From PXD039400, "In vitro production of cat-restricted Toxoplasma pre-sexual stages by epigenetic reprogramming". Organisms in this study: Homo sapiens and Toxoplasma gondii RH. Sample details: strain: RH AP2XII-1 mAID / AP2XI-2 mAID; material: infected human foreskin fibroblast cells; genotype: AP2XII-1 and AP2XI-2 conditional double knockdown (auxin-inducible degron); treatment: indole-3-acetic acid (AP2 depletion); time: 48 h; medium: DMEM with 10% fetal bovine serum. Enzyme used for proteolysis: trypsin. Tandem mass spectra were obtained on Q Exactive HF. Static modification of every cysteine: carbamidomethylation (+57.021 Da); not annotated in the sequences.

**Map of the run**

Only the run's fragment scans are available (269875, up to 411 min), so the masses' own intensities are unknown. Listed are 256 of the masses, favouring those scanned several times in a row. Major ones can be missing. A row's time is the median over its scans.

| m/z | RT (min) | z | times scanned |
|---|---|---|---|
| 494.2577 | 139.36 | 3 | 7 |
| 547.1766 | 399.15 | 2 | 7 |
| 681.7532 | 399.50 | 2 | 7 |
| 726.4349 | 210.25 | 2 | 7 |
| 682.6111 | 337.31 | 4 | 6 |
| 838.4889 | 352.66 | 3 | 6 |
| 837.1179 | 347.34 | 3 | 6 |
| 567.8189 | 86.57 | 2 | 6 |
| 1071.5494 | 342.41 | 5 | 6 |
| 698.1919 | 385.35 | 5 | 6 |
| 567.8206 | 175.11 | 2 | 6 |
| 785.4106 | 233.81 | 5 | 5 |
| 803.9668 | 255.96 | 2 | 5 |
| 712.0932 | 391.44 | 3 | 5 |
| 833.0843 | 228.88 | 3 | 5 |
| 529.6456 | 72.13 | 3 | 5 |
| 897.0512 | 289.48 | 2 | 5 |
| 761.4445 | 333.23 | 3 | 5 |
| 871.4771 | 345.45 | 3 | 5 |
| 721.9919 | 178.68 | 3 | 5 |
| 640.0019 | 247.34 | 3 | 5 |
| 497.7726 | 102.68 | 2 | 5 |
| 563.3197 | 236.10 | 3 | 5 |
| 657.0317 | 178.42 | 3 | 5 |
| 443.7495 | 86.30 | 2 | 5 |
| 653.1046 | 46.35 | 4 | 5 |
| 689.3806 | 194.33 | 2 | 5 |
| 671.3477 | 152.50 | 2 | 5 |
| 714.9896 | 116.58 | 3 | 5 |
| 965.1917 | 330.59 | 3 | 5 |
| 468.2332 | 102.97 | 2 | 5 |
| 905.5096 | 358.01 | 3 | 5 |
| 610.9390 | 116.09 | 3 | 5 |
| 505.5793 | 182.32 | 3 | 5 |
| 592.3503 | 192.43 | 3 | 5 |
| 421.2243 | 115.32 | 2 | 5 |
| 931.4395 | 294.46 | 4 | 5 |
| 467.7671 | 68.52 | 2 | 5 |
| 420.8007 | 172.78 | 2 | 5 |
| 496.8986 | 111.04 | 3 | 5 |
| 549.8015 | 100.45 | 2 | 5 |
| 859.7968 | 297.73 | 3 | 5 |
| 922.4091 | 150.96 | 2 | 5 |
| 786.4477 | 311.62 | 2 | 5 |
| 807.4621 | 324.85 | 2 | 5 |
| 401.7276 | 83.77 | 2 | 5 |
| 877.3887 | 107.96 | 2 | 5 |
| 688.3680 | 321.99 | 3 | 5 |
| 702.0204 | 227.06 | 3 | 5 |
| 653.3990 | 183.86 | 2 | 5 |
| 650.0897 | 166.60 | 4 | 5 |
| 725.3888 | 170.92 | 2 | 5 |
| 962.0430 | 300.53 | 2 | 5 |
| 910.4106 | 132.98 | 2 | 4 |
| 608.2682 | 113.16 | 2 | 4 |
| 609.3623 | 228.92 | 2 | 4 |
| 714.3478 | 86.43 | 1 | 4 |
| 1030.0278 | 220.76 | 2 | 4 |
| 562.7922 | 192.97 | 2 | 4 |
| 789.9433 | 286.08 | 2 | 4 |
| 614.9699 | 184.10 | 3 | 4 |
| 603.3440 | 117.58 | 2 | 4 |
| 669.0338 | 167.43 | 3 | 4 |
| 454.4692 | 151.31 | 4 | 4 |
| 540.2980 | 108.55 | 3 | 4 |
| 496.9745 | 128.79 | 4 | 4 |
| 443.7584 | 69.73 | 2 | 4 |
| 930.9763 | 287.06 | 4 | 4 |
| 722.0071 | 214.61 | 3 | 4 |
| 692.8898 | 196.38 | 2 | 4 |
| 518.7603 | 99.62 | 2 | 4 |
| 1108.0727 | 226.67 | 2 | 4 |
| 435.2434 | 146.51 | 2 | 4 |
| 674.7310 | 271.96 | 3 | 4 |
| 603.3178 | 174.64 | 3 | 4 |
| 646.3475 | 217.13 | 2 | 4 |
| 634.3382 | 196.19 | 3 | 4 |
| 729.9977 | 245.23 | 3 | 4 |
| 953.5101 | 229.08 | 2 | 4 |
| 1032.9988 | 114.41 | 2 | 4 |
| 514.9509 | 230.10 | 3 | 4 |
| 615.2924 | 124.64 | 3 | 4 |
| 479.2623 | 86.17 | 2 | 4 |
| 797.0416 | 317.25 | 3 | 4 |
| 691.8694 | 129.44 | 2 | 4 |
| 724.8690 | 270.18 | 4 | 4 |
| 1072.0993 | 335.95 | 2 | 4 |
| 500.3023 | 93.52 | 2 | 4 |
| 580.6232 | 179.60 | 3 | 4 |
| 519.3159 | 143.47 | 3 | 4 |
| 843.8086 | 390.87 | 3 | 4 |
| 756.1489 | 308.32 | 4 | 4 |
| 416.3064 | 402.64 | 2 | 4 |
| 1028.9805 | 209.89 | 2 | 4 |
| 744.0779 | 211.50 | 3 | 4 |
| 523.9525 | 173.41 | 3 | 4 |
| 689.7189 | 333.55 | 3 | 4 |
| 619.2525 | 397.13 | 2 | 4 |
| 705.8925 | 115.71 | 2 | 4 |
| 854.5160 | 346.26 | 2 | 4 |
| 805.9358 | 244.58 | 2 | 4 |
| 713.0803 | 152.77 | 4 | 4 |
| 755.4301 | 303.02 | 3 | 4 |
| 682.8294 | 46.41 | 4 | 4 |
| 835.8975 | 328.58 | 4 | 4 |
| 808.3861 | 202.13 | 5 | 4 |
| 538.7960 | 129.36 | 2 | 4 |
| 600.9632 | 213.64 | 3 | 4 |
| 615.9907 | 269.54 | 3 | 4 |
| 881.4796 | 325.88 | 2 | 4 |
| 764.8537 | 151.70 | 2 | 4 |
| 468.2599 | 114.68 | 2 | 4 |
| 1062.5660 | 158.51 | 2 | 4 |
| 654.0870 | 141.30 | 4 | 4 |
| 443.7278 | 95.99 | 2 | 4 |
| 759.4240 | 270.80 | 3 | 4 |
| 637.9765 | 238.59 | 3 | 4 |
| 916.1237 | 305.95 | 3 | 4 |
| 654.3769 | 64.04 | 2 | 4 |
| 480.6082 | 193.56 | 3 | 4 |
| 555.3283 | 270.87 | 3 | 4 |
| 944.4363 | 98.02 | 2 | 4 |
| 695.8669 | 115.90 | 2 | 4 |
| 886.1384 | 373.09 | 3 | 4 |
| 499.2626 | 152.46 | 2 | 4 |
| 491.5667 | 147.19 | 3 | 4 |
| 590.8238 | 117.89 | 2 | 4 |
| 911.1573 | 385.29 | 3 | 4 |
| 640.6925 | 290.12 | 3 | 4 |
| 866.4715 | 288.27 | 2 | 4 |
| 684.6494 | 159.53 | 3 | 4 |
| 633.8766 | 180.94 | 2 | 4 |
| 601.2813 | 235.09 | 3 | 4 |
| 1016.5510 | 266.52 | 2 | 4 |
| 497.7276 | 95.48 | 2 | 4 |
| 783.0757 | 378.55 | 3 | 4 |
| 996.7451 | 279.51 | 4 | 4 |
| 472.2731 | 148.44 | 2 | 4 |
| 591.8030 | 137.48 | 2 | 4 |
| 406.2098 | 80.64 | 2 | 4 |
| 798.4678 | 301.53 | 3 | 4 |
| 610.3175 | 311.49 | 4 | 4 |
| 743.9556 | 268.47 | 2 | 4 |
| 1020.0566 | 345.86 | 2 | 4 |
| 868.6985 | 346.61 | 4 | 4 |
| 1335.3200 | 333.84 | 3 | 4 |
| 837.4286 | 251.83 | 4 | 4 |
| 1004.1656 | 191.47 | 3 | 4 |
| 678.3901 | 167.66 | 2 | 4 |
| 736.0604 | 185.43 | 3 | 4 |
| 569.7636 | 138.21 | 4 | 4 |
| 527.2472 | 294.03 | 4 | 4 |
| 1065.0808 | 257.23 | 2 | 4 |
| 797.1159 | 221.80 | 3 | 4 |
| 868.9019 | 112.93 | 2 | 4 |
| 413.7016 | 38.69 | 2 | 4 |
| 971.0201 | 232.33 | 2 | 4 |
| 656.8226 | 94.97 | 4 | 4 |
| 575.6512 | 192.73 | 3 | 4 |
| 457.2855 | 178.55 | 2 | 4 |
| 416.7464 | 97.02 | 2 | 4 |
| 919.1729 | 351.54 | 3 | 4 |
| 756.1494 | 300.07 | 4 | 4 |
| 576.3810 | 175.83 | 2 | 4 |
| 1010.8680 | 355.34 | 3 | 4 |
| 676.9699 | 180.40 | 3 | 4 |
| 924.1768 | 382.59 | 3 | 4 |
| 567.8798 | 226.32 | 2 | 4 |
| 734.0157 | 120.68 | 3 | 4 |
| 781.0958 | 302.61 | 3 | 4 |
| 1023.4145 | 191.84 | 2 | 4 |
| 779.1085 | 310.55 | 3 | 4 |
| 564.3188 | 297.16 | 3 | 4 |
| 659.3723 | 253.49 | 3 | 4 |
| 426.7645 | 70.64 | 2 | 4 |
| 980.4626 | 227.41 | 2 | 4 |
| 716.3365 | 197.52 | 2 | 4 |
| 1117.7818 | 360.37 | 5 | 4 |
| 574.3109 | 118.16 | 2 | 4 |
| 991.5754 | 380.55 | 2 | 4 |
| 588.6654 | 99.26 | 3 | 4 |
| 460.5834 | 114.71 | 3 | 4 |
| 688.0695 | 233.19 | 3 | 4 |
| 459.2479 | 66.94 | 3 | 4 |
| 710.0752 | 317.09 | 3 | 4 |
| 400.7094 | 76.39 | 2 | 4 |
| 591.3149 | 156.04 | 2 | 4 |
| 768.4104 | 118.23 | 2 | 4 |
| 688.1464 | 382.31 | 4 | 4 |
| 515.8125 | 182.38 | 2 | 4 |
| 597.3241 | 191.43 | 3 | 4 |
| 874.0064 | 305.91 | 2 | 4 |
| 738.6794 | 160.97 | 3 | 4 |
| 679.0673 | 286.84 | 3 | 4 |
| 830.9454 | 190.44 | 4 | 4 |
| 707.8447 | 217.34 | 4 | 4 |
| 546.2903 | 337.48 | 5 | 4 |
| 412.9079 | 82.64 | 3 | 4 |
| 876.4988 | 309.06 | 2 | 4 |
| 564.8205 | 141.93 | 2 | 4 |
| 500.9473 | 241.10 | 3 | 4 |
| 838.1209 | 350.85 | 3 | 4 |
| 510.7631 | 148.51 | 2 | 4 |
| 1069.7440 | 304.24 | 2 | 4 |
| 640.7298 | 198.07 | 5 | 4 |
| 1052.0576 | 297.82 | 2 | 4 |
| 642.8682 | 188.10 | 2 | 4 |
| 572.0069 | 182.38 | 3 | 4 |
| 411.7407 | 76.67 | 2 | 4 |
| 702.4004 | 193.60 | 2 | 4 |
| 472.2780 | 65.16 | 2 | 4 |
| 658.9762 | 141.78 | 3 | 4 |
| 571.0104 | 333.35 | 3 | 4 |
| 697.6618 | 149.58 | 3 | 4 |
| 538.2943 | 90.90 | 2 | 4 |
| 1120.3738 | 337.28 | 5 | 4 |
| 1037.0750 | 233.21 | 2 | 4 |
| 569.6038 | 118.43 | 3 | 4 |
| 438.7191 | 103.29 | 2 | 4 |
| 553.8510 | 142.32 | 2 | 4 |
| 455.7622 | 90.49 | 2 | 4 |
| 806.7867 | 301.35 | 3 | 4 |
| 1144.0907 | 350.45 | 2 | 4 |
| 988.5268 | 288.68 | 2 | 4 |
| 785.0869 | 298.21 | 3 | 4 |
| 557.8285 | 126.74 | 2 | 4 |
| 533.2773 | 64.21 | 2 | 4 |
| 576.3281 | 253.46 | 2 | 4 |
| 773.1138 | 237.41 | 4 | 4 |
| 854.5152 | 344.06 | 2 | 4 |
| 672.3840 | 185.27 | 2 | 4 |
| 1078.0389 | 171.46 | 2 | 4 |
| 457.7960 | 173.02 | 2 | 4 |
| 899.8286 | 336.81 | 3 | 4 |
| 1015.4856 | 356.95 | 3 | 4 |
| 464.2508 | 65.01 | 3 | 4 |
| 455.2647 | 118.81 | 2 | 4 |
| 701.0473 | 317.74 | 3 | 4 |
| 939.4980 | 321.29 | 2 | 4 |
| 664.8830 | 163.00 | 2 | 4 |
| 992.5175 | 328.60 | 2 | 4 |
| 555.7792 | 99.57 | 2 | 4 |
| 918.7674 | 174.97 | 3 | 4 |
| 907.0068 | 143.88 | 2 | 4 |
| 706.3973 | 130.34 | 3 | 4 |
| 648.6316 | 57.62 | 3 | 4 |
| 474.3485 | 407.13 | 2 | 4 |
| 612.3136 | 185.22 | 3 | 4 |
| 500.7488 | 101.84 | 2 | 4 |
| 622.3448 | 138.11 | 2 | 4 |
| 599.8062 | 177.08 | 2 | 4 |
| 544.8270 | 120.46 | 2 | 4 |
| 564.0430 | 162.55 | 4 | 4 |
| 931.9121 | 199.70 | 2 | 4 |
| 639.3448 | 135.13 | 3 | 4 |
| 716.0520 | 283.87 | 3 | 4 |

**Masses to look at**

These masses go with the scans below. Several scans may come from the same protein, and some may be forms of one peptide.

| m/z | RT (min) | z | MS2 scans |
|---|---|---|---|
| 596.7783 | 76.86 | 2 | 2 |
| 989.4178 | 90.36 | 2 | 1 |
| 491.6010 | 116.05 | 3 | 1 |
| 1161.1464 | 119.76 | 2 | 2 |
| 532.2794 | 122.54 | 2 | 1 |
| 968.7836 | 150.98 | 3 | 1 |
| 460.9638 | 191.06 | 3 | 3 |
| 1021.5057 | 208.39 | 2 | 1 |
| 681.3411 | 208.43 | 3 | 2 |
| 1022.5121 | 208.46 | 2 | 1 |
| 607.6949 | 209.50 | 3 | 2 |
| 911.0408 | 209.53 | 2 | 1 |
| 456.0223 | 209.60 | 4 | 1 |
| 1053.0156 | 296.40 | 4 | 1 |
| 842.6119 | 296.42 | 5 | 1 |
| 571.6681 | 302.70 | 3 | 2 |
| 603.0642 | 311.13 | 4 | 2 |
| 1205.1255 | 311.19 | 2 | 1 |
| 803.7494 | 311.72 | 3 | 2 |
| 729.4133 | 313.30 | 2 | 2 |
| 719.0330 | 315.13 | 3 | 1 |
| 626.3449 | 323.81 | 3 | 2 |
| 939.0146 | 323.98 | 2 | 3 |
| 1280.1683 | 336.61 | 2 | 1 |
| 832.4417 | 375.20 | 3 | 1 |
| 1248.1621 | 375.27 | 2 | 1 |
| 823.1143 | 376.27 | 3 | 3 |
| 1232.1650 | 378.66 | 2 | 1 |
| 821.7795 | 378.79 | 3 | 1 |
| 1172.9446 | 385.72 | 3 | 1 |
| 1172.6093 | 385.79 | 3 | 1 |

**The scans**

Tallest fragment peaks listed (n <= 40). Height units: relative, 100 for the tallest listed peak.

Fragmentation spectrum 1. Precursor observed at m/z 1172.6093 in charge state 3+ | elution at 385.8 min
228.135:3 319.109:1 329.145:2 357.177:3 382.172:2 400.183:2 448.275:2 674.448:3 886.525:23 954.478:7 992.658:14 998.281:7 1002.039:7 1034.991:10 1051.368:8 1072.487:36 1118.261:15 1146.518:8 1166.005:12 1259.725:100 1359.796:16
Candidate peptides: {"VQEAACSAFATIEEEASLHLVPYLPDILSTLK": 0.60}
Source protein: HEAT repeat-containing protein (TGRH88_056000, A0A7J6JY53, Toxoplasma gondii), if the peptide is right
Peak labels: {"y4": 448.275, "y6": 674.448, "y8": 886.525, "y11": 1259.725, "b2": 228.135, "b3": 357.177, "internal ACS": 319.109, "internal QEA": 329.145, "internal QEAA": 400.183}

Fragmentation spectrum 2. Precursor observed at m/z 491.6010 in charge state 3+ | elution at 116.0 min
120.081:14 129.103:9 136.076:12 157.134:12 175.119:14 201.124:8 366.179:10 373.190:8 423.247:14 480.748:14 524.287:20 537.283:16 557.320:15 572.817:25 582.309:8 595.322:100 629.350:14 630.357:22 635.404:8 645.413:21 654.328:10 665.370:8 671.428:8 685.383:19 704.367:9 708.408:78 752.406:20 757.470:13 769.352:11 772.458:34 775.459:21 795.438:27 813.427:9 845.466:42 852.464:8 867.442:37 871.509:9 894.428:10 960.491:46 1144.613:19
Candidate peptides: {"GSALALDHIASVYR": 0.99}
Source protein: HEAT repeat-containing protein (TGRH88_056000, A0A7J6JY53, Toxoplasma gondii)
Peak labels: {"y1": 175.119, "y4": 524.287, "y5": 595.322, "y6": 708.408, "y7": 845.466, "y8": 960.491, "y8++": 480.748, "y9++": 537.283, "y10": 1144.613, "y10++": 572.817, "y11++": 629.350, "internal LDH": 366.179, "imm. Y": 136.076}

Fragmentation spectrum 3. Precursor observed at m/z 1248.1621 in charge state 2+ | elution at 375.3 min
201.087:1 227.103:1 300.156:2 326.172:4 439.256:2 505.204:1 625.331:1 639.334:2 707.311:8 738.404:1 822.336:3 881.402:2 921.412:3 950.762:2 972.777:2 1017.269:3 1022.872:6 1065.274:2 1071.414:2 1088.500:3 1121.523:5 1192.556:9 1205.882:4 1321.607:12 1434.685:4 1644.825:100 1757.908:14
Candidate peptides: {"EAVLPEVLPLIEASLVDANW(diox)ER": 0.85}
Source protein: HEAT repeat-containing protein (TGRH88_056000, A0A7J6JY53, Toxoplasma gondii)
Peak labels: {"y5": 707.311, "y6": 822.336, "y7": 921.412, "y9": 1121.523, "y10": 1192.556, "y11": 1321.607, "y12": 1434.685, "y14": 1644.825, "y15": 1757.908, "b2": 201.087, "b3": 300.156, "b6": 639.334, "b7": 738.404, "y3-NH3": 505.204, "internal PE": 227.103, "internal PEV": 326.172, "internal VLPE": 439.256}

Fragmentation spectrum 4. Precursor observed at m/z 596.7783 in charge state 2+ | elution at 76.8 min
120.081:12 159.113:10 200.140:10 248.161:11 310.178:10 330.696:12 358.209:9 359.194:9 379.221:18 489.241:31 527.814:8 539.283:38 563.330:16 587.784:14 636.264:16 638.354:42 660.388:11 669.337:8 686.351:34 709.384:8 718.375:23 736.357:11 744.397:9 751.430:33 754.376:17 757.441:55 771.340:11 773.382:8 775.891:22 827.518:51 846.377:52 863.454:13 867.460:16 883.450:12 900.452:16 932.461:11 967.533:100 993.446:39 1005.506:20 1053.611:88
Candidate peptides: {"QAFCFYQTK": 0.99}
Source protein: HEAT repeat-containing protein (TGRH88_056000, A0A7J6JY53, Toxoplasma gondii)
Peak labels: {"y2": 248.161, "y4": 539.283, "y5": 686.351, "y6": 846.377, "y7": 993.446, "y3-H2O": 358.209, "y3-NH3": 359.194, "y5-NH3": 669.337, "b5-H2O": 636.264, "imm. F": 120.081}

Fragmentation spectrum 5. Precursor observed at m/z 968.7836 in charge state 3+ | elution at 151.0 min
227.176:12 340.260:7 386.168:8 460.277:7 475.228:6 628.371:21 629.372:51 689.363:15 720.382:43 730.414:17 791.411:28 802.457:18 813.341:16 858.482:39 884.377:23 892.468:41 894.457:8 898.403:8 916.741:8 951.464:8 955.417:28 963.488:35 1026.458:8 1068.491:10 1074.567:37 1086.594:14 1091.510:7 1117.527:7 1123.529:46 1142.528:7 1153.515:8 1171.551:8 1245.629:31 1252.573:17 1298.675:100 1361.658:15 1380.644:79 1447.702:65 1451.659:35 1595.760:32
Candidate peptides: {"GDAAAPGASDAQGEAALAGAECATAGFNGGLR": 0.90}
Source protein: HEAT repeat-containing protein (TGRH88_056000, A0A7J6JY53, Toxoplasma gondii)
Peak labels: {"y7": 720.382, "y8": 791.411, "y9": 892.468, "y10": 963.488, "y11": 1123.529, "y12": 1252.573, "y14": 1380.644, "y15": 1451.659, "b5": 386.168, "b10": 813.341, "b11": 884.377}

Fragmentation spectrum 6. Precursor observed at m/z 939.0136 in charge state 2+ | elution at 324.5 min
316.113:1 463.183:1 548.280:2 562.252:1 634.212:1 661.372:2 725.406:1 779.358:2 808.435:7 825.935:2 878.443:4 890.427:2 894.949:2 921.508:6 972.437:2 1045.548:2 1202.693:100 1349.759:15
Candidate peptides: {"IVEDAFPALLFLSSQAR": 0.90}
Source protein: HEAT repeat-containing protein (TGRH88_056000, A0A7J6JY53, Toxoplasma gondii)
Peak labels: {"y5": 548.280, "y6": 661.372, "y7": 808.435, "y8": 921.508, "y11": 1202.693, "y12": 1349.759, "internal EDA": 316.113, "internal EDAF": 463.183}

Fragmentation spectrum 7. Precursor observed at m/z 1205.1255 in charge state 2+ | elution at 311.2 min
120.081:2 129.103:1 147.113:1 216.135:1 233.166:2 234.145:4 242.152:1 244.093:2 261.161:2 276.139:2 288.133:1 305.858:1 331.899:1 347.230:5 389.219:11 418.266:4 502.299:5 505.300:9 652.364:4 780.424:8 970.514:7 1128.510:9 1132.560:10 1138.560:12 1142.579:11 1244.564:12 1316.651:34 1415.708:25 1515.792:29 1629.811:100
Candidate peptides: {"LFQLLDDAREDVVDGAFSALSK": 0.99}
Source protein: HEAT repeat-containing protein (TGRH88_056000, A0A7J6JY53, Toxoplasma gondii)
Peak labels: {"y1": 147.113, "y2": 234.145, "y3": 347.230, "y4": 418.266, "y5": 505.300, "y6": 652.364, "y8": 780.424, "b2": 261.161, "b3": 389.219, "b4": 502.299, "b11": 1316.651, "b12": 1415.708, "b14": 1629.811, "y1-H2O": 129.103, "y2-H2O": 216.135, "a2": 233.166, "internal QL": 242.152, "internal DGA": 244.093, "imm. F": 120.081}

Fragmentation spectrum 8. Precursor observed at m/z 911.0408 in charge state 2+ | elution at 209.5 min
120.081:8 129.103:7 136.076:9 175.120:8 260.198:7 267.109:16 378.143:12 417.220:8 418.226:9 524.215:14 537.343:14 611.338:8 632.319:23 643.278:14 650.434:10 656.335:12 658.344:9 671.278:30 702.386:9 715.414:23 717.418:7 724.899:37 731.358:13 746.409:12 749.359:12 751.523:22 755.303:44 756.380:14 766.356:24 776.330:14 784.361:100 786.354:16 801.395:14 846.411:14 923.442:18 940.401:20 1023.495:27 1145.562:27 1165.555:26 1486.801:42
Candidate peptides: {"HEEQFLKPVLVQILK": 0.99}
Source protein: HEAT repeat-containing protein (TGRH88_056000, A0A7J6JY53, Toxoplasma gondii)
Peak labels: {"y2": 260.198, "b2": 267.109, "b4": 524.215, "b5": 671.278, "b6": 784.361, "b10++": 611.338, "b12++": 724.899, "y1-H2O": 129.103, "b3-H2O": 378.143, "b6-H2O": 766.356, "internal PVLVQ": 537.343, "imm. F": 120.081}

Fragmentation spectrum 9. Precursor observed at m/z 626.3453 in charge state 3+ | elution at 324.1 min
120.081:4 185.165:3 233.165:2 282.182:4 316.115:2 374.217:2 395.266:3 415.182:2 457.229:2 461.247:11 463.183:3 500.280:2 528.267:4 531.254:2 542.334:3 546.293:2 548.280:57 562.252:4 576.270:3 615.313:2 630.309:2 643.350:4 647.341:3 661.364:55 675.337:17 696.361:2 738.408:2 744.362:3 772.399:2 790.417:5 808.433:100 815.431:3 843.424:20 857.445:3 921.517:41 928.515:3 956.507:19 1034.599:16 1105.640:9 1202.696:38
The same neutral mass as scan 6, at another charge and at about the same time. Recurring here: scan 6's y5, y6, y7, y8 and y11.
Candidate peptides: {"IVEDAFPALLFLSSQAR": 0.99}
Source protein: HEAT repeat-containing protein (TGRH88_056000, A0A7J6JY53, Toxoplasma gondii)
Peak labels: {"y3": 374.217, "y4": 461.247, "y5": 548.280, "y6": 661.364, "y7": 808.433, "y8": 921.517, "y9": 1034.599, "y10": 1105.640, "y11": 1202.696, "b4": 457.229, "b5": 528.267, "b6": 675.337, "b8": 843.424, "b9": 956.507, "y5-NH3": 531.254, "y6-H2O": 643.350, "y7-H2O": 790.417, "a2": 185.165, "a6": 647.341, "a8": 815.431, "a9": 928.515, "internal PAL": 282.182, "internal EDA": 316.115, "internal PALL": 395.266, "internal VEDA": 415.182, "internal EDAF": 463.183, "internal PALLF": 542.334, "imm. F": 120.081}

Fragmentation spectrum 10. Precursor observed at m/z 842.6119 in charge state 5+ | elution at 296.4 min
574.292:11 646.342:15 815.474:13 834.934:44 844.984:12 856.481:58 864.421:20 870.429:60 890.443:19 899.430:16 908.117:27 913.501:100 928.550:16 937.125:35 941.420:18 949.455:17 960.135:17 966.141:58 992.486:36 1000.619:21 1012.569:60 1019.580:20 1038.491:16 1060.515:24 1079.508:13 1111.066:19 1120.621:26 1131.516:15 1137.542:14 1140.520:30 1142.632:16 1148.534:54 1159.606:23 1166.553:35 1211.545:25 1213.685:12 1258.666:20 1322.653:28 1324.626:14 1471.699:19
Candidate peptides: {"GSLLHPSAGGDSSFSSLSSDVTHWQPNAEHTAEIVALFEK": 0.90}
Source protein: HEAT repeat-containing protein (TGRH88_056000, A0A7J6JY53, Toxoplasma gondii)
Peak labels: {"y9": 1019.580, "y10": 1120.621, "y15++": 834.934, "y18++": 1060.515, "y19++": 1111.066, "y23+++": 870.429, "y24+++": 908.117, "y25+++": 937.125, "y26+++": 966.141, "b11": 992.486, "b12": 1079.508, "b13": 1166.553, "y16-NH3++": 890.443, "b13-H2O": 1148.534}

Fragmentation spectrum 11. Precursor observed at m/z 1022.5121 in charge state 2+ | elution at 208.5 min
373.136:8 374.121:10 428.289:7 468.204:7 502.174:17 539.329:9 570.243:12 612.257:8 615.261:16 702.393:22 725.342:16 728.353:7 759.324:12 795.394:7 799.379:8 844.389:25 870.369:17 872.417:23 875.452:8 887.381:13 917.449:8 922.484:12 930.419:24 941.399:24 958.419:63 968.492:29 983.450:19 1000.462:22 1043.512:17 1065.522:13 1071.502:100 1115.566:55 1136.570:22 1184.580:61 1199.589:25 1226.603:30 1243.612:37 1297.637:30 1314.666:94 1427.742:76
Candidate peptides: {"GADEEILAQFCNSHLLPK at M+2": 0.90}
Source protein: HEAT repeat-containing protein (TGRH88_056000, A0A7J6JY53, Toxoplasma gondii)
Peak labels: {"y8": 968.492, "y9": 1115.566, "y10": 1243.612, "y11": 1314.666, "y12": 1427.742, "b4": 373.136, "b5": 502.174, "b6": 615.261, "b7": 728.353, "b8": 799.379, "y10-NH3": 1226.603, "y11-NH3": 1297.637, "internal DEE": 374.121}

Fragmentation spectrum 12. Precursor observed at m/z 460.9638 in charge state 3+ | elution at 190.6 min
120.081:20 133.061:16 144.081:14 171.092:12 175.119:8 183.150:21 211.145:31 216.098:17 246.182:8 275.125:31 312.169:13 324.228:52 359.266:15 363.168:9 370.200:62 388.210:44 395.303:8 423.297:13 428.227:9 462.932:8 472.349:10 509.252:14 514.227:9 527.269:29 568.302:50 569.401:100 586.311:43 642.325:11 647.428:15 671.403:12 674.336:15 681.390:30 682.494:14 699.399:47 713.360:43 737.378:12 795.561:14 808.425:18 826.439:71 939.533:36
Candidate peptides: {"HHLPTLLPLLVK": 0.99}
Source protein: HEAT repeat-containing protein (TGRH88_056000, A0A7J6JY53, Toxoplasma gondii)
Peak labels: {"y2": 246.182, "y3": 359.266, "y4": 472.349, "y5": 569.401, "y6": 682.494, "y7": 795.561, "b2": 275.125, "b3": 388.210, "b5": 586.311, "b6": 699.399, "b3-H2O": 370.200, "b5-H2O": 568.302, "b6-H2O": 681.390, "a6": 671.403, "internal LP-CO": 183.150, "internal LP": 211.145, "internal LLP": 324.228, "internal PLLV": 423.297}

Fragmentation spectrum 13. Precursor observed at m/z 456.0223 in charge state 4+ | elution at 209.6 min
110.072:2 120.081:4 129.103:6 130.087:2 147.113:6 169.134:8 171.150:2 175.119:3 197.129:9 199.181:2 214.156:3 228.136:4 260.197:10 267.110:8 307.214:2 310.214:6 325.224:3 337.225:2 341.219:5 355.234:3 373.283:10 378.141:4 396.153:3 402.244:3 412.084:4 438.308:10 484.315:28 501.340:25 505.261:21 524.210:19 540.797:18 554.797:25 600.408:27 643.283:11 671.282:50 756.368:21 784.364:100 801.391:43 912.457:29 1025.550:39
Same neutral mass as scan 8, at another charge and at about the same time. The peaks in common include scan 8's b2, b4, b5, b6 and y2.
Candidate peptides: {"HEEQFLKPVLVQILK": 0.99}
Source protein: HEAT repeat-containing protein (TGRH88_056000, A0A7J6JY53, Toxoplasma gondii)
Peak labels: {"y1": 147.113, "y2": 260.197, "y3": 373.283, "y4": 501.340, "y5": 600.408, "b2": 267.110, "b3": 396.153, "b4": 524.210, "b5": 671.282, "b6": 784.364, "b7": 912.457, "b8++": 505.261, "b9++": 554.797, "y1-H2O": 129.103, "y1-NH3": 130.087, "y4-NH3": 484.315, "b3-H2O": 378.141, "a5": 643.283, "a6": 756.368, "internal PV-CO": 169.134, "internal PV": 197.129, "internal VQ": 228.136, "internal PVL": 310.214, "internal KPV": 325.224, "internal LVQ": 341.219, "internal QIL": 355.234, "internal LKPV": 438.308, "imm. H": 110.072, "imm. F": 120.081}

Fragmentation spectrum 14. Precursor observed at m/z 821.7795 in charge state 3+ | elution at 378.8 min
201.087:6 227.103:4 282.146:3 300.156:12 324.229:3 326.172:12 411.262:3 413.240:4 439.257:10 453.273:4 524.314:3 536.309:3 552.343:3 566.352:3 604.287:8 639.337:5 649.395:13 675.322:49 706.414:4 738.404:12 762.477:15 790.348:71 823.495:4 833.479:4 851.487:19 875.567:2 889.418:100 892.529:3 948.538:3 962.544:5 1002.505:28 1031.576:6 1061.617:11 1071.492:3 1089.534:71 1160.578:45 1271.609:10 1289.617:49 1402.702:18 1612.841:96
Compared with scan 3, this peptide measures about 31.99 Da lighter. Shared peaks include scan 3's b2, b3, b6 and b7. Shifted by that mass: scan 3's y5 to 675.322, y6 to 790.348, y7 to 889.418, y9 to 1089.534, y10 to 1160.578.
Candidate peptides: {"EAVLPEVLPLIEASLVDANWER": 0.99}
Source protein: HEAT repeat-containing protein (TGRH88_056000, A0A7J6JY53, Toxoplasma gondii)
Peak labels: {"y4": 604.287, "y5": 675.322, "y6": 790.348, "y7": 889.418, "y8": 1002.505, "y9": 1089.534, "y10": 1160.578, "y11": 1289.617, "y12": 1402.702, "y14": 1612.841, "b2": 201.087, "b3": 300.156, "b4": 413.240, "b6": 639.337, "b7": 738.404, "b8": 851.487, "b9": 948.538, "b10": 1061.617, "y11-H2O": 1271.609, "b3-H2O": 282.146, "b8-H2O": 833.479, "a8": 823.495, "internal PE": 227.103, "internal LPL": 324.229, "internal PEV": 326.172, "internal VLPE": 439.257, "internal PLIE": 453.273, "internal PEVLP": 536.309, "internal PEVLPL": 649.395}

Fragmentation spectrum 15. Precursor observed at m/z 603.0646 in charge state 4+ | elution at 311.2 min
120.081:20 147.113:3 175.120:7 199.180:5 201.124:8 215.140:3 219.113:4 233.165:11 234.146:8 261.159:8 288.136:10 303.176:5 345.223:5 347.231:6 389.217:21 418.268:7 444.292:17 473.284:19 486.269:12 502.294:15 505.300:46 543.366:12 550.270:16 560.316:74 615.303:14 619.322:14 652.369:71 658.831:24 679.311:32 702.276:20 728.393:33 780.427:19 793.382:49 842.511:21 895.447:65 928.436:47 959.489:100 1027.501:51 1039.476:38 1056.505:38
The same neutral mass as scan 7, at another charge and at about the same time. Shared peaks include scan 7's b3, y1, y2, y3, y4, y5, y6 and y8.
Candidate peptides: {"LFQLLDDAREDVVDGAFSALSK": 0.99}
Source protein: HEAT repeat-containing protein (TGRH88_056000, A0A7J6JY53, Toxoplasma gondii)
Peak labels: {"y1": 147.113, "y2": 234.146, "y3": 347.231, "y4": 418.268, "y5": 505.300, "y6": 652.369, "y8": 780.427, "y9": 895.447, "b2": 261.159, "b3": 389.217, "b11++": 658.831, "y4-NH3++": 201.124, "a2": 233.165, "imm. F": 120.081}

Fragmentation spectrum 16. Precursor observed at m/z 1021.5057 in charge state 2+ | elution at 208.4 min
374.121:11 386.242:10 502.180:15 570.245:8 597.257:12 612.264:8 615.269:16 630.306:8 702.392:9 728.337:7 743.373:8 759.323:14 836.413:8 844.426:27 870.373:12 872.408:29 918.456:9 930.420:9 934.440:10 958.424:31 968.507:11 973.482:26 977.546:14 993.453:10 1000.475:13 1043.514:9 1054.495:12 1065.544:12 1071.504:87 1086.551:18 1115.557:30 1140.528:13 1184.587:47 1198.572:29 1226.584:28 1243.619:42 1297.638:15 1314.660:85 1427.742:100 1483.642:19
Candidate peptides: {"GADEEILAQFCNSHLLPK": 0.90}
Source protein: HEAT repeat-containing protein (TGRH88_056000, A0A7J6JY53, Toxoplasma gondii)
Peak labels: {"y8": 968.507, "y9": 1115.557, "y10": 1243.619, "y11": 1314.660, "y12": 1427.742, "b5": 502.180, "b6": 615.269, "b7": 728.337, "y10-NH3": 1226.584, "y11-NH3": 1297.638, "b6-H2O": 597.257, "internal DEE": 374.121}

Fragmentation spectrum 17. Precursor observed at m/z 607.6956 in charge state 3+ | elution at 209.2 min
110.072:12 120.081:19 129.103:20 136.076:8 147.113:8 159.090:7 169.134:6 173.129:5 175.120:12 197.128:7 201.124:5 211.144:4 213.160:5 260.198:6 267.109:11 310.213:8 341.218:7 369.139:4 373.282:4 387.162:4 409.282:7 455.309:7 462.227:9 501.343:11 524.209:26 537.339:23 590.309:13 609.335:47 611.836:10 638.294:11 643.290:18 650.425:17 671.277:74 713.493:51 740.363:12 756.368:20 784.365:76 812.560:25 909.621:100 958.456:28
Same neutral mass as scan 8, in a different charge state and at about the same time. Shared peaks include scan 8's b2, b4, b5, b6 and y2.
Candidate peptides: {"HEEQFLKPVLVQILK": 0.99}
Source protein: HEAT repeat-containing protein (TGRH88_056000, A0A7J6JY53, Toxoplasma gondii)
Peak labels: {"y1": 147.113, "y2": 260.198, "y3": 373.282, "y4": 501.343, "y6": 713.493, "y7": 812.560, "y8": 909.621, "y8++": 455.309, "b2": 267.109, "b4": 524.209, "b5": 671.277, "b6": 784.365, "y1-H2O": 129.103, "a6": 756.368, "internal PV-CO": 169.134, "internal PV": 197.128, "internal VL": 213.160, "internal PVL": 310.213, "internal LVQ": 341.218, "internal PVLV": 409.282, "internal PVLVQ": 537.339, "internal PVLVQI": 650.425, "imm. H": 110.072, "imm. F": 120.081}

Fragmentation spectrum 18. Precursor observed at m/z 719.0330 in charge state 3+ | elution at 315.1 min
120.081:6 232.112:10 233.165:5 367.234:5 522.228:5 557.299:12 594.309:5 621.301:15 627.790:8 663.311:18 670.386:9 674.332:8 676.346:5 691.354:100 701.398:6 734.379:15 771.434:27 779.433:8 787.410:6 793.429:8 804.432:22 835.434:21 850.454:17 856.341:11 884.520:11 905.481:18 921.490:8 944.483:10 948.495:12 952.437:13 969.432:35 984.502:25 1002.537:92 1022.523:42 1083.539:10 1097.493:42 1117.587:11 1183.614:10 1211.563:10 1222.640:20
Candidate peptides: {"CVWILMESLTQVDRFEK at M+1": 0.80}
Source protein: HEAT repeat-containing protein (TGRH88_056000, A0A7J6JY53, Toxoplasma gondii), if the peptide is right
Peak labels: {"y6": 793.429, "y7": 921.490, "y8": 1022.523, "y10": 1222.640, "y11++": 676.346, "y9-H2O": 1117.587, "a2": 232.112, "imm. F": 120.081}

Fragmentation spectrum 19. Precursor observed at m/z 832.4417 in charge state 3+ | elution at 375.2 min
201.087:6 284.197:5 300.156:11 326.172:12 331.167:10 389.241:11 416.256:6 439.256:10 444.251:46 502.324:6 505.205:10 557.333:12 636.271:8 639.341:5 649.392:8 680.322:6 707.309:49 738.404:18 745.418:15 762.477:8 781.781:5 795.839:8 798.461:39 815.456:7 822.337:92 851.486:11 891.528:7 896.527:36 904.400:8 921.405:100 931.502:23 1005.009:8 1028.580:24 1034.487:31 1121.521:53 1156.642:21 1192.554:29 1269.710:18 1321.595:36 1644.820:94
Same neutral mass as scan 3, at another charge and at about the same time. Recurring here: scan 3's b7, y5, y6, y7, y9, y10, y11 and y14.
Candidate peptides: {"EAVLPEVLPLIEASLVDANW(diox)ER": 0.85}
Source protein: HEAT repeat-containing protein (TGRH88_056000, A0A7J6JY53, Toxoplasma gondii)
Peak labels: {"y4": 636.271, "y5": 707.309, "y6": 822.337, "y7": 921.405, "y8": 1034.487, "y9": 1121.521, "y10": 1192.554, "y11": 1321.595, "y14": 1644.820, "b2": 201.087, "b3": 300.156, "b6": 639.341, "b7": 738.404, "b8": 851.486, "y3-NH3": 505.205, "internal AVL": 284.197, "internal PEV": 326.172, "internal VLPE": 439.256, "internal PEVLPL": 649.392}

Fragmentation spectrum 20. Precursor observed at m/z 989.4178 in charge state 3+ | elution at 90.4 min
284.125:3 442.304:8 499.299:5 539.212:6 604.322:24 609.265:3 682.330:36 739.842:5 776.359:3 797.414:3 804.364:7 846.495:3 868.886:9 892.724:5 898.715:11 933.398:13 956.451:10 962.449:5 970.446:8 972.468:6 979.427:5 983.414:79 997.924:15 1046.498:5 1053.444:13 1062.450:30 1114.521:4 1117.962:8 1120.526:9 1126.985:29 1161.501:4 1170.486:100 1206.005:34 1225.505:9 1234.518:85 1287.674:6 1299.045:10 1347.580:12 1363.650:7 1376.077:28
Candidate peptides: {"QSGPEGASEEEEEEDSRGTWGDGWSVR": 0.99}
Source protein: HEAT repeat-containing protein (TGRH88_056000, A0A7J6JY53, Toxoplasma gondii)
Peak labels: {"y5": 604.322, "y8": 962.449, "y10": 1120.526, "y12": 1363.650, "y12++": 682.330, "y13++": 739.842, "y14++": 804.364, "y15++": 868.886, "y16++": 933.398, "y17++": 997.924, "y18++": 1062.450, "y20++": 1170.486, "y21++": 1206.005, "y22++": 1234.518, "y23++": 1299.045, "y24++": 1347.580, "y24+++": 898.715, "y25++": 1376.077, "y18-H2O++": 1053.444, "y19-H2O++": 1117.962, "y22-H2O++": 1225.505, "b6-NH3": 539.212, "b7-H2O": 609.265, "precursor-H2O+++": 983.414, "internal GPE": 284.125}

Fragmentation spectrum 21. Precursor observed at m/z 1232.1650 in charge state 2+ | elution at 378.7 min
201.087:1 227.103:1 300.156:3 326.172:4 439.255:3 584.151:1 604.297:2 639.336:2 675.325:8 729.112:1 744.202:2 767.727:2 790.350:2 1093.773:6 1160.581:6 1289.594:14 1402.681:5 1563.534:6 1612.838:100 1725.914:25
The same neutral mass as scan 14, in a different charge state and at about the same time. Shared peaks include scan 14's b3, b6, y5, y6, y10, y11, y12 and y14.
Candidate peptides: {"EAVLPEVLPLIEASLVDANWER": 0.90}
Source protein: HEAT repeat-containing protein (TGRH88_056000, A0A7J6JY53, Toxoplasma gondii)
Peak labels: {"y5": 675.325, "y6": 790.350, "y10": 1160.581, "y11": 1289.594, "y12": 1402.681, "y14": 1612.838, "y15": 1725.914, "b2": 201.087, "b3": 300.156, "b6": 639.336, "internal PE": 227.103, "internal PEV": 326.172, "internal VLPE": 439.255}

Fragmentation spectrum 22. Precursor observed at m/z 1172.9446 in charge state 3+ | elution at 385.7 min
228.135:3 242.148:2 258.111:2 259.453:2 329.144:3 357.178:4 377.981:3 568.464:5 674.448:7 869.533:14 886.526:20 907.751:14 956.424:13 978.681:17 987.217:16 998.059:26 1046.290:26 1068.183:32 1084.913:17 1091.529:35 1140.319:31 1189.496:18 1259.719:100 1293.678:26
Candidate peptides: {"VQEAACSAFATIEEEASLHLVPYLPDILSTLK at M+1": 0.60}
Source protein: HEAT repeat-containing protein (TGRH88_056000, A0A7J6JY53, Toxoplasma gondii), if the peptide is right
Peak labels: {"y6": 674.448, "y8": 886.526, "y11": 1259.719, "b2": 228.135, "b3": 357.178, "internal QEA": 329.144}

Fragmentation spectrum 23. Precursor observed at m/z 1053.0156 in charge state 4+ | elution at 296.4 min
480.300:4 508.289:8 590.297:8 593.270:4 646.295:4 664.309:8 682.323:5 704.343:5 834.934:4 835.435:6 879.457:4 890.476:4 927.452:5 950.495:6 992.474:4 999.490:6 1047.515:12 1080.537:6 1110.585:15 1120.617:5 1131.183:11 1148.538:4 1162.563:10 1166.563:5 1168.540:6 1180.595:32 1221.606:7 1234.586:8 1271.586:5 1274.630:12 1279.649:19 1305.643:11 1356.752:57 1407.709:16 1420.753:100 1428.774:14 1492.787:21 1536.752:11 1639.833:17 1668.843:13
The same neutral mass as scan 10, at another charge and at about the same time. The peaks in common include that scan's b11, b13, y10 and y15++.
Candidate peptides: {"GSLLHPSAGGDSSFSSLSSDVTHWQPNAEHTAEIVALFEK": 0.60}
Source protein: HEAT repeat-containing protein (TGRH88_056000, A0A7J6JY53, Toxoplasma gondii), if the peptide is right
Peak labels: {"y10": 1120.617, "y15": 1668.843, "y15++": 834.934, "y35+++": 1234.586, "b5": 508.289, "b11": 992.474, "b13": 1166.563, "b34+++": 1168.540, "b13-H2O": 1148.538, "y15++ iso1": 835.435}

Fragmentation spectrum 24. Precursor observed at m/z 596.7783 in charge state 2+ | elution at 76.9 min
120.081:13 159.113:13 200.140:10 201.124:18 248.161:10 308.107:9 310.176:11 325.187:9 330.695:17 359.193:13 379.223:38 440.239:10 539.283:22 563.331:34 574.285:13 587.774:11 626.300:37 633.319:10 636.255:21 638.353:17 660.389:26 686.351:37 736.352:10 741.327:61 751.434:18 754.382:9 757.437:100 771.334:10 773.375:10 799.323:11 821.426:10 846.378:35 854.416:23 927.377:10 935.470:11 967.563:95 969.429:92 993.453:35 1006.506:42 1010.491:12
Same precursor as scan 4 and at about the same time. Shared peaks include scan 4's y2, y4, y5, y6 and y7.
Candidate peptides: {"QAFCFYQTK": 0.99}
Source protein: HEAT repeat-containing protein (TGRH88_056000, A0A7J6JY53, Toxoplasma gondii)
Peak labels: {"y2": 248.161, "y4": 539.283, "y5": 686.351, "y6": 846.378, "y7": 993.453, "y3-NH3": 359.193, "b5-H2O": 636.255, "b6-H2O": 799.323, "b7-H2O": 927.377, "precursor-H2O++": 587.774, "imm. F": 120.081}

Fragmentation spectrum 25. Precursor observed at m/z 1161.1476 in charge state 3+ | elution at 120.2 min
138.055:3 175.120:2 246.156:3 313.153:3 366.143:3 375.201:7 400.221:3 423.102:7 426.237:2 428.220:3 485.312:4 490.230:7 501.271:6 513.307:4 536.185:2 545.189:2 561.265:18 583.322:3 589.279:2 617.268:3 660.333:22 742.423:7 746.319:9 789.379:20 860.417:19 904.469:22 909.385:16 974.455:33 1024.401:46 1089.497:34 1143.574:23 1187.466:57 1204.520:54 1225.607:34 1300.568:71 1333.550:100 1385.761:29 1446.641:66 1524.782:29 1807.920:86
Candidate peptides: {"NTTYHEYDYLCM(ox)DPSQLEDDNAEVADEAR at M+1": 0.98}
Source protein: HEAT repeat-containing protein (TGRH88_056000, A0A7J6JY53, Toxoplasma gondii)
Peak labels: {"y1": 175.120, "y2": 246.156, "y3": 375.201, "y4": 490.230, "y5": 561.265, "y6": 660.333, "y7": 789.379, "y8": 860.417, "y9": 974.455, "y10": 1089.497, "y11": 1204.520, "y12": 1333.550, "y13": 1446.641, "b5": 617.268, "b6": 746.319, "b7": 909.385, "b8": 1024.401, "b9": 1187.466, "b10": 1300.568, "a5": 589.279, "internal PSQ": 313.153, "internal CM(ox)D": 423.102, "internal PSQL": 426.237, "internal LCM(ox)D": 536.185}

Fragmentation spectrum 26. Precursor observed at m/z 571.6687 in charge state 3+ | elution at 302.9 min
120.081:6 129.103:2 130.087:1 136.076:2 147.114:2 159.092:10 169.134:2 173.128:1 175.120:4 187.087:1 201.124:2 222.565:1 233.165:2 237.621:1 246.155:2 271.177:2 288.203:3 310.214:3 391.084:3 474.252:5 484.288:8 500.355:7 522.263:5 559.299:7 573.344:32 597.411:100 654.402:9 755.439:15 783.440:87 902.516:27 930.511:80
Candidate peptides: {"VRLDAVEFWPVLLR": 0.99}
Source protein: HEAT repeat-containing protein (TGRH88_056000, A0A7J6JY53, Toxoplasma gondii)
Peak labels: {"y1": 175.120, "y2": 288.203, "y4": 500.355, "y5": 597.411, "b4": 484.288, "b6": 654.402, "b7": 783.440, "b8": 930.511, "y2-NH3": 271.177, "a8": 902.516, "internal PVL": 310.214, "imm. F": 120.081, "imm. W": 159.092}

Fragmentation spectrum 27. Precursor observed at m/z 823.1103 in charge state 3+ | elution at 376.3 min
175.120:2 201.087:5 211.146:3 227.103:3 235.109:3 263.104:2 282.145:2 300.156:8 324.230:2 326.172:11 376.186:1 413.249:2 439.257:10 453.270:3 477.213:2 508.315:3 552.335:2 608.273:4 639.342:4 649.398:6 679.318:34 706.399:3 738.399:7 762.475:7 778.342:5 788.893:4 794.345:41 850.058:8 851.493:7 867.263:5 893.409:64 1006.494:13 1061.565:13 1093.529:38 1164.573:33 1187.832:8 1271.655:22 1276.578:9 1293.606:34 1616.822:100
Compared with scan 14, the neutral mass is about 3.99 Da heavier. Recurring here: that scan's b2, b3, b6, b7 and b8. Shifted by that mass: that scan's y4 to 608.273, y5 to 679.318, y6 to 794.345, y7 to 893.409, y8 to 1006.494.
Candidate peptides: {"EAVLPEVLPLIEASLVDANW(kyn)ER": 0.85}
Source protein: HEAT repeat-containing protein (TGRH88_056000, A0A7J6JY53, Toxoplasma gondii)
Peak labels: {"y1": 175.120, "y4": 608.273, "y5": 679.318, "y6": 794.345, "y7": 893.409, "y8": 1006.494, "y9": 1093.529, "y10": 1164.573, "y11": 1293.606, "y14": 1616.822, "b2": 201.087, "b3": 300.156, "b6": 639.342, "b7": 738.399, "b8": 851.493, "y3-NH3": 477.213, "y11-NH3": 1276.578, "b3-H2O": 282.145, "internal LP": 211.146, "internal PE": 227.103, "internal LPL": 324.230, "internal PEV": 326.172, "internal VLPE": 439.257, "internal PLIE": 453.270, "internal PEVLPL": 649.398}

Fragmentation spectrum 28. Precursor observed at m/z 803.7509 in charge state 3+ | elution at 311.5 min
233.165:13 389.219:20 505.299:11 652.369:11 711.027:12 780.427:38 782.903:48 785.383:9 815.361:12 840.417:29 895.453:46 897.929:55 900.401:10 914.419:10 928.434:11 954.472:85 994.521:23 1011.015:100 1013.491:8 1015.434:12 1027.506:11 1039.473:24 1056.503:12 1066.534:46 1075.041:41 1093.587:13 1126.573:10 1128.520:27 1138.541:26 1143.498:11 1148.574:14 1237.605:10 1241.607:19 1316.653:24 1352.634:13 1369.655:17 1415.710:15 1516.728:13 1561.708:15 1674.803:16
The same neutral mass as scan 15, at another charge and at about the same time. The peaks in common include scan 15's b3, y5, y6, y8 and y9.
Candidate peptides: {"LFQLLDDAREDVVDGAFSALSK": 0.99}
Source protein: HEAT repeat-containing protein (TGRH88_056000, A0A7J6JY53, Toxoplasma gondii)
Peak labels: {"y5": 505.299, "y6": 652.369, "y8": 780.427, "y9": 895.453, "y10": 994.521, "y11": 1093.587, "y15++": 782.903, "y16++": 840.417, "y17++": 897.929, "y18++": 954.472, "y19++": 1011.015, "y20++": 1075.041, "y21++": 1148.574, "b3": 389.219, "b11": 1316.653, "b12": 1415.710, "y20-NH3++": 1066.534, "a2": 233.165}

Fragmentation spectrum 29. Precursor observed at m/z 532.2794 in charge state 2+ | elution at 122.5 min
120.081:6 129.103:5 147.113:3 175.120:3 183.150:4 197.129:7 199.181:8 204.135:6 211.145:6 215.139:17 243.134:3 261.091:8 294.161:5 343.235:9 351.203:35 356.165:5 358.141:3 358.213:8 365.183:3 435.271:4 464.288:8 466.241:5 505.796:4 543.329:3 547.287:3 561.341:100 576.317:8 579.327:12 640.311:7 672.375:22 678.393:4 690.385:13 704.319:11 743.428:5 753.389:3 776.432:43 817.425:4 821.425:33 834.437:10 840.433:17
Candidate peptides: {"EIMEPLFGK": 0.99}
Source protein: HEAT repeat-containing protein (TGRH88_056000, A0A7J6JY53, Toxoplasma gondii)
Peak labels: {"y1": 147.113, "y2": 204.135, "y3": 351.203, "y4": 464.288, "y5": 561.341, "y6": 690.385, "y7": 821.425, "b2": 243.134, "y1-H2O": 129.103, "y6-H2O": 672.375, "b3-H2O": 356.165, "a2": 215.139, "internal PL-CO": 183.150, "internal PL": 211.145, "internal ME": 261.091, "internal MEP": 358.141, "internal PLF": 358.213, "imm. F": 120.081}

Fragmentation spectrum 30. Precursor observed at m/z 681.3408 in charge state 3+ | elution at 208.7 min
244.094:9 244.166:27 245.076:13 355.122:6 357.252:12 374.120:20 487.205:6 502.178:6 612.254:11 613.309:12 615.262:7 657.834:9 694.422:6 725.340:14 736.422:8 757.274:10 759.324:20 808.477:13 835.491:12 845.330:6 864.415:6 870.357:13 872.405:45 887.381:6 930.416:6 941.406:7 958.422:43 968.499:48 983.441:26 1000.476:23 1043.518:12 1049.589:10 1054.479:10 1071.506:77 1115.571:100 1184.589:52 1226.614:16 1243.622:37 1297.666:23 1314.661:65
Same neutral mass as scan 16, at another charge and at about the same time. Shared peaks include that scan's b5, b6, y8, y9, y10 and y11.
Candidate peptides: {"GADEEILAQFCNSHLLPK": 0.99}
Source protein: HEAT repeat-containing protein (TGRH88_056000, A0A7J6JY53, Toxoplasma gondii)
Peak labels: {"y2": 244.166, "y3": 357.252, "y6": 694.422, "y7": 808.477, "y8": 968.499, "y9": 1115.571, "y10": 1243.622, "y11": 1314.661, "y11++": 657.834, "b3": 244.094, "b5": 502.178, "b6": 615.262, "y10-NH3": 1226.614, "y10-H2O++": 613.309, "b4-H2O": 355.122, "internal DE": 245.076, "internal DEE": 374.120, "internal DEEI": 487.205}

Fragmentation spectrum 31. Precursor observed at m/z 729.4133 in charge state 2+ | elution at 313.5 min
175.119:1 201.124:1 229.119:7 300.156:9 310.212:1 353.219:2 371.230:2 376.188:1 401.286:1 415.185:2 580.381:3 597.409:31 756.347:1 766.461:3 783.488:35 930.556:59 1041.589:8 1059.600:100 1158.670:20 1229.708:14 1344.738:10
Relative to scan 26, the neutral mass is about 255.17 Da lighter. Shared peaks include scan 26's y1 and y5. Moved by the same mass: that scan's b4 to 229.119 (b2 here).
Candidate peptides: {"LDAVEFWPVLLR": 0.99}
Source protein: HEAT repeat-containing protein (TGRH88_056000, A0A7J6JY53, Toxoplasma gondii)
Peak labels: {"y1": 175.119, "y3": 401.286, "y5": 597.409, "y6": 783.488, "y7": 930.556, "y8": 1059.600, "y9": 1158.670, "y10": 1229.708, "y11": 1344.738, "b2": 229.119, "b3": 300.156, "y5-NH3": 580.381, "y6-NH3": 766.461, "y8-H2O": 1041.589, "a2": 201.124, "internal PVL": 310.212, "internal VEF": 376.188, "internal DAVE": 415.185}

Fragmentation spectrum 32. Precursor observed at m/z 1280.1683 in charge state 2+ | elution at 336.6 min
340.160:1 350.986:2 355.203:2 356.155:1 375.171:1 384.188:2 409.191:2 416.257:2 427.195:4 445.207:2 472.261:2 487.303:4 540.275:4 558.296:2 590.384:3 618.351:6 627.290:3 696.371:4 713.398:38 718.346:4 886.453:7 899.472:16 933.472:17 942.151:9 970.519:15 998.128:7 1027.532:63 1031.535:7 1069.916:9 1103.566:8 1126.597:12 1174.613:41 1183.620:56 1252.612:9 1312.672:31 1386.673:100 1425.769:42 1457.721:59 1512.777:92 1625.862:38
Candidate peptides: {"SAAGSAITCLLSLEGVGAWPEALQR at M+2": 0.99}
Source protein: HEAT repeat-containing protein (TGRH88_056000, A0A7J6JY53, Toxoplasma gondii)
Peak labels: {"y3": 416.257, "y4": 487.303, "y6": 713.398, "y7": 899.472, "y8": 970.519, "y9": 1027.532, "y10": 1126.597, "y11": 1183.620, "y12": 1312.672, "y13": 1425.769, "y14": 1512.777, "y15": 1625.862, "b6": 445.207, "b7": 558.296, "y6-NH3": 696.371, "b5-H2O": 356.155, "b6-H2O": 427.195, "b7-H2O": 540.275, "internal ITC": 375.171}

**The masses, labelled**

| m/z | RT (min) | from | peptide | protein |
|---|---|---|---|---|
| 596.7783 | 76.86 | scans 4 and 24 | QAFCFYQTK | HEAT repeat-containing protein (A0A7J6JY53) |
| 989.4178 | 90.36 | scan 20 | QSGPEGASEEEEEEDSRGTWGDGWSVR | HEAT repeat-containing protein (A0A7J6JY53) |
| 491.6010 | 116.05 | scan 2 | GSALALDHIASVYR | HEAT repeat-containing protein (A0A7J6JY53) |
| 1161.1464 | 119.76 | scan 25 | NTTYHEYDYLCM(ox)DPSQLEDDNAEVADEAR at M+1 | HEAT repeat-containing protein (A0A7J6JY53) |
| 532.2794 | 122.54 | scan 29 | EIMEPLFGK | HEAT repeat-containing protein (A0A7J6JY53) |
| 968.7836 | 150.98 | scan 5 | GDAAAPGASDAQGEAALAGAECATAGFNGGLR | HEAT repeat-containing protein (A0A7J6JY53) |
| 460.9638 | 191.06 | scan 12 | HHLPTLLPLLVK | HEAT repeat-containing protein (A0A7J6JY53) |
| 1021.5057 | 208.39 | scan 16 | GADEEILAQFCNSHLLPK | HEAT repeat-containing protein (A0A7J6JY53) |
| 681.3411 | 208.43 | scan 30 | GADEEILAQFCNSHLLPK | HEAT repeat-containing protein (A0A7J6JY53) |
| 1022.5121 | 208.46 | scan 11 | GADEEILAQFCNSHLLPK at M+2 | HEAT repeat-containing protein (A0A7J6JY53) |
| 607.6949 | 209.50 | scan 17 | HEEQFLKPVLVQILK | HEAT repeat-containing protein (A0A7J6JY53) |
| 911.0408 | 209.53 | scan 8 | HEEQFLKPVLVQILK | HEAT repeat-containing protein (A0A7J6JY53) |
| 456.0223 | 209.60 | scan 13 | HEEQFLKPVLVQILK | HEAT repeat-containing protein (A0A7J6JY53) |
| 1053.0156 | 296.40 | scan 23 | GSLLHPSAGGDSSFSSLSSDVTHWQPNAEHTAEIVALFEK (uncertain) | HEAT repeat-containing protein (A0A7J6JY53), if the peptide is right |
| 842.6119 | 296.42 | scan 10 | GSLLHPSAGGDSSFSSLSSDVTHWQPNAEHTAEIVALFEK | HEAT repeat-containing protein (A0A7J6JY53) |
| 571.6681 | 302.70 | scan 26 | VRLDAVEFWPVLLR | HEAT repeat-containing protein (A0A7J6JY53) |
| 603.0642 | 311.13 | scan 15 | LFQLLDDAREDVVDGAFSALSK | HEAT repeat-containing protein (A0A7J6JY53) |
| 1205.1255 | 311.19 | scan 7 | LFQLLDDAREDVVDGAFSALSK | HEAT repeat-containing protein (A0A7J6JY53) |
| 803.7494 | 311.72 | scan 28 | LFQLLDDAREDVVDGAFSALSK | HEAT repeat-containing protein (A0A7J6JY53) |
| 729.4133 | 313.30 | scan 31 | LDAVEFWPVLLR | HEAT repeat-containing protein (A0A7J6JY53) |
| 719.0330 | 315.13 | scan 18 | CVWILMESLTQVDRFEK at M+1 (uncertain) | HEAT repeat-containing protein (A0A7J6JY53), if the peptide is right |
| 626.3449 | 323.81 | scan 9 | IVEDAFPALLFLSSQAR | HEAT repeat-containing protein (A0A7J6JY53) |
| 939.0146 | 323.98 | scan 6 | IVEDAFPALLFLSSQAR | HEAT repeat-containing protein (A0A7J6JY53) |
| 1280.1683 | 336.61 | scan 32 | SAAGSAITCLLSLEGVGAWPEALQR at M+2 | HEAT repeat-containing protein (A0A7J6JY53) |
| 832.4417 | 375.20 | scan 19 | EAVLPEVLPLIEASLVDANW(diox)ER | HEAT repeat-containing protein (A0A7J6JY53) |
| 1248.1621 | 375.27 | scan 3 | EAVLPEVLPLIEASLVDANW(diox)ER | HEAT repeat-containing protein (A0A7J6JY53) |
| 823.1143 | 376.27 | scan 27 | EAVLPEVLPLIEASLVDANW(kyn)ER | HEAT repeat-containing protein (A0A7J6JY53) |
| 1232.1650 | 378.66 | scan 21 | EAVLPEVLPLIEASLVDANWER | HEAT repeat-containing protein (A0A7J6JY53) |
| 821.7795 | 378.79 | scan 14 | EAVLPEVLPLIEASLVDANWER | HEAT repeat-containing protein (A0A7J6JY53) |
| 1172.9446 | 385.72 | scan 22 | VQEAACSAFATIEEEASLHLVPYLPDILSTLK at M+1 (uncertain) | HEAT repeat-containing protein (A0A7J6JY53), if the peptide is right |
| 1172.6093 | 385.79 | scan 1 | VQEAACSAFATIEEEASLHLVPYLPDILSTLK (uncertain) | HEAT repeat-containing protein (A0A7J6JY53), if the peptide is right |

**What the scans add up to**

- Scans 2, 3, 4, 5, 6, 7, 8, 9, 10, 11, 12, 13, 14, 15, 16, 17, 19, 20, 21, 24, 25, 26, 27, 28, 29, 30, 31 and 32: 16 peptides of HEAT repeat-containing protein (TGRH88_056000, A0A7J6JY53, Toxoplasma gondii). These scans cover residues 10-49, 136-231, 245-262, 363-376, 397-437, 446-472, 474-509, 568-582, 623-631 and 659-667 of its 1010 residues. Scans 1, 18, 22 and 23 may belong here too.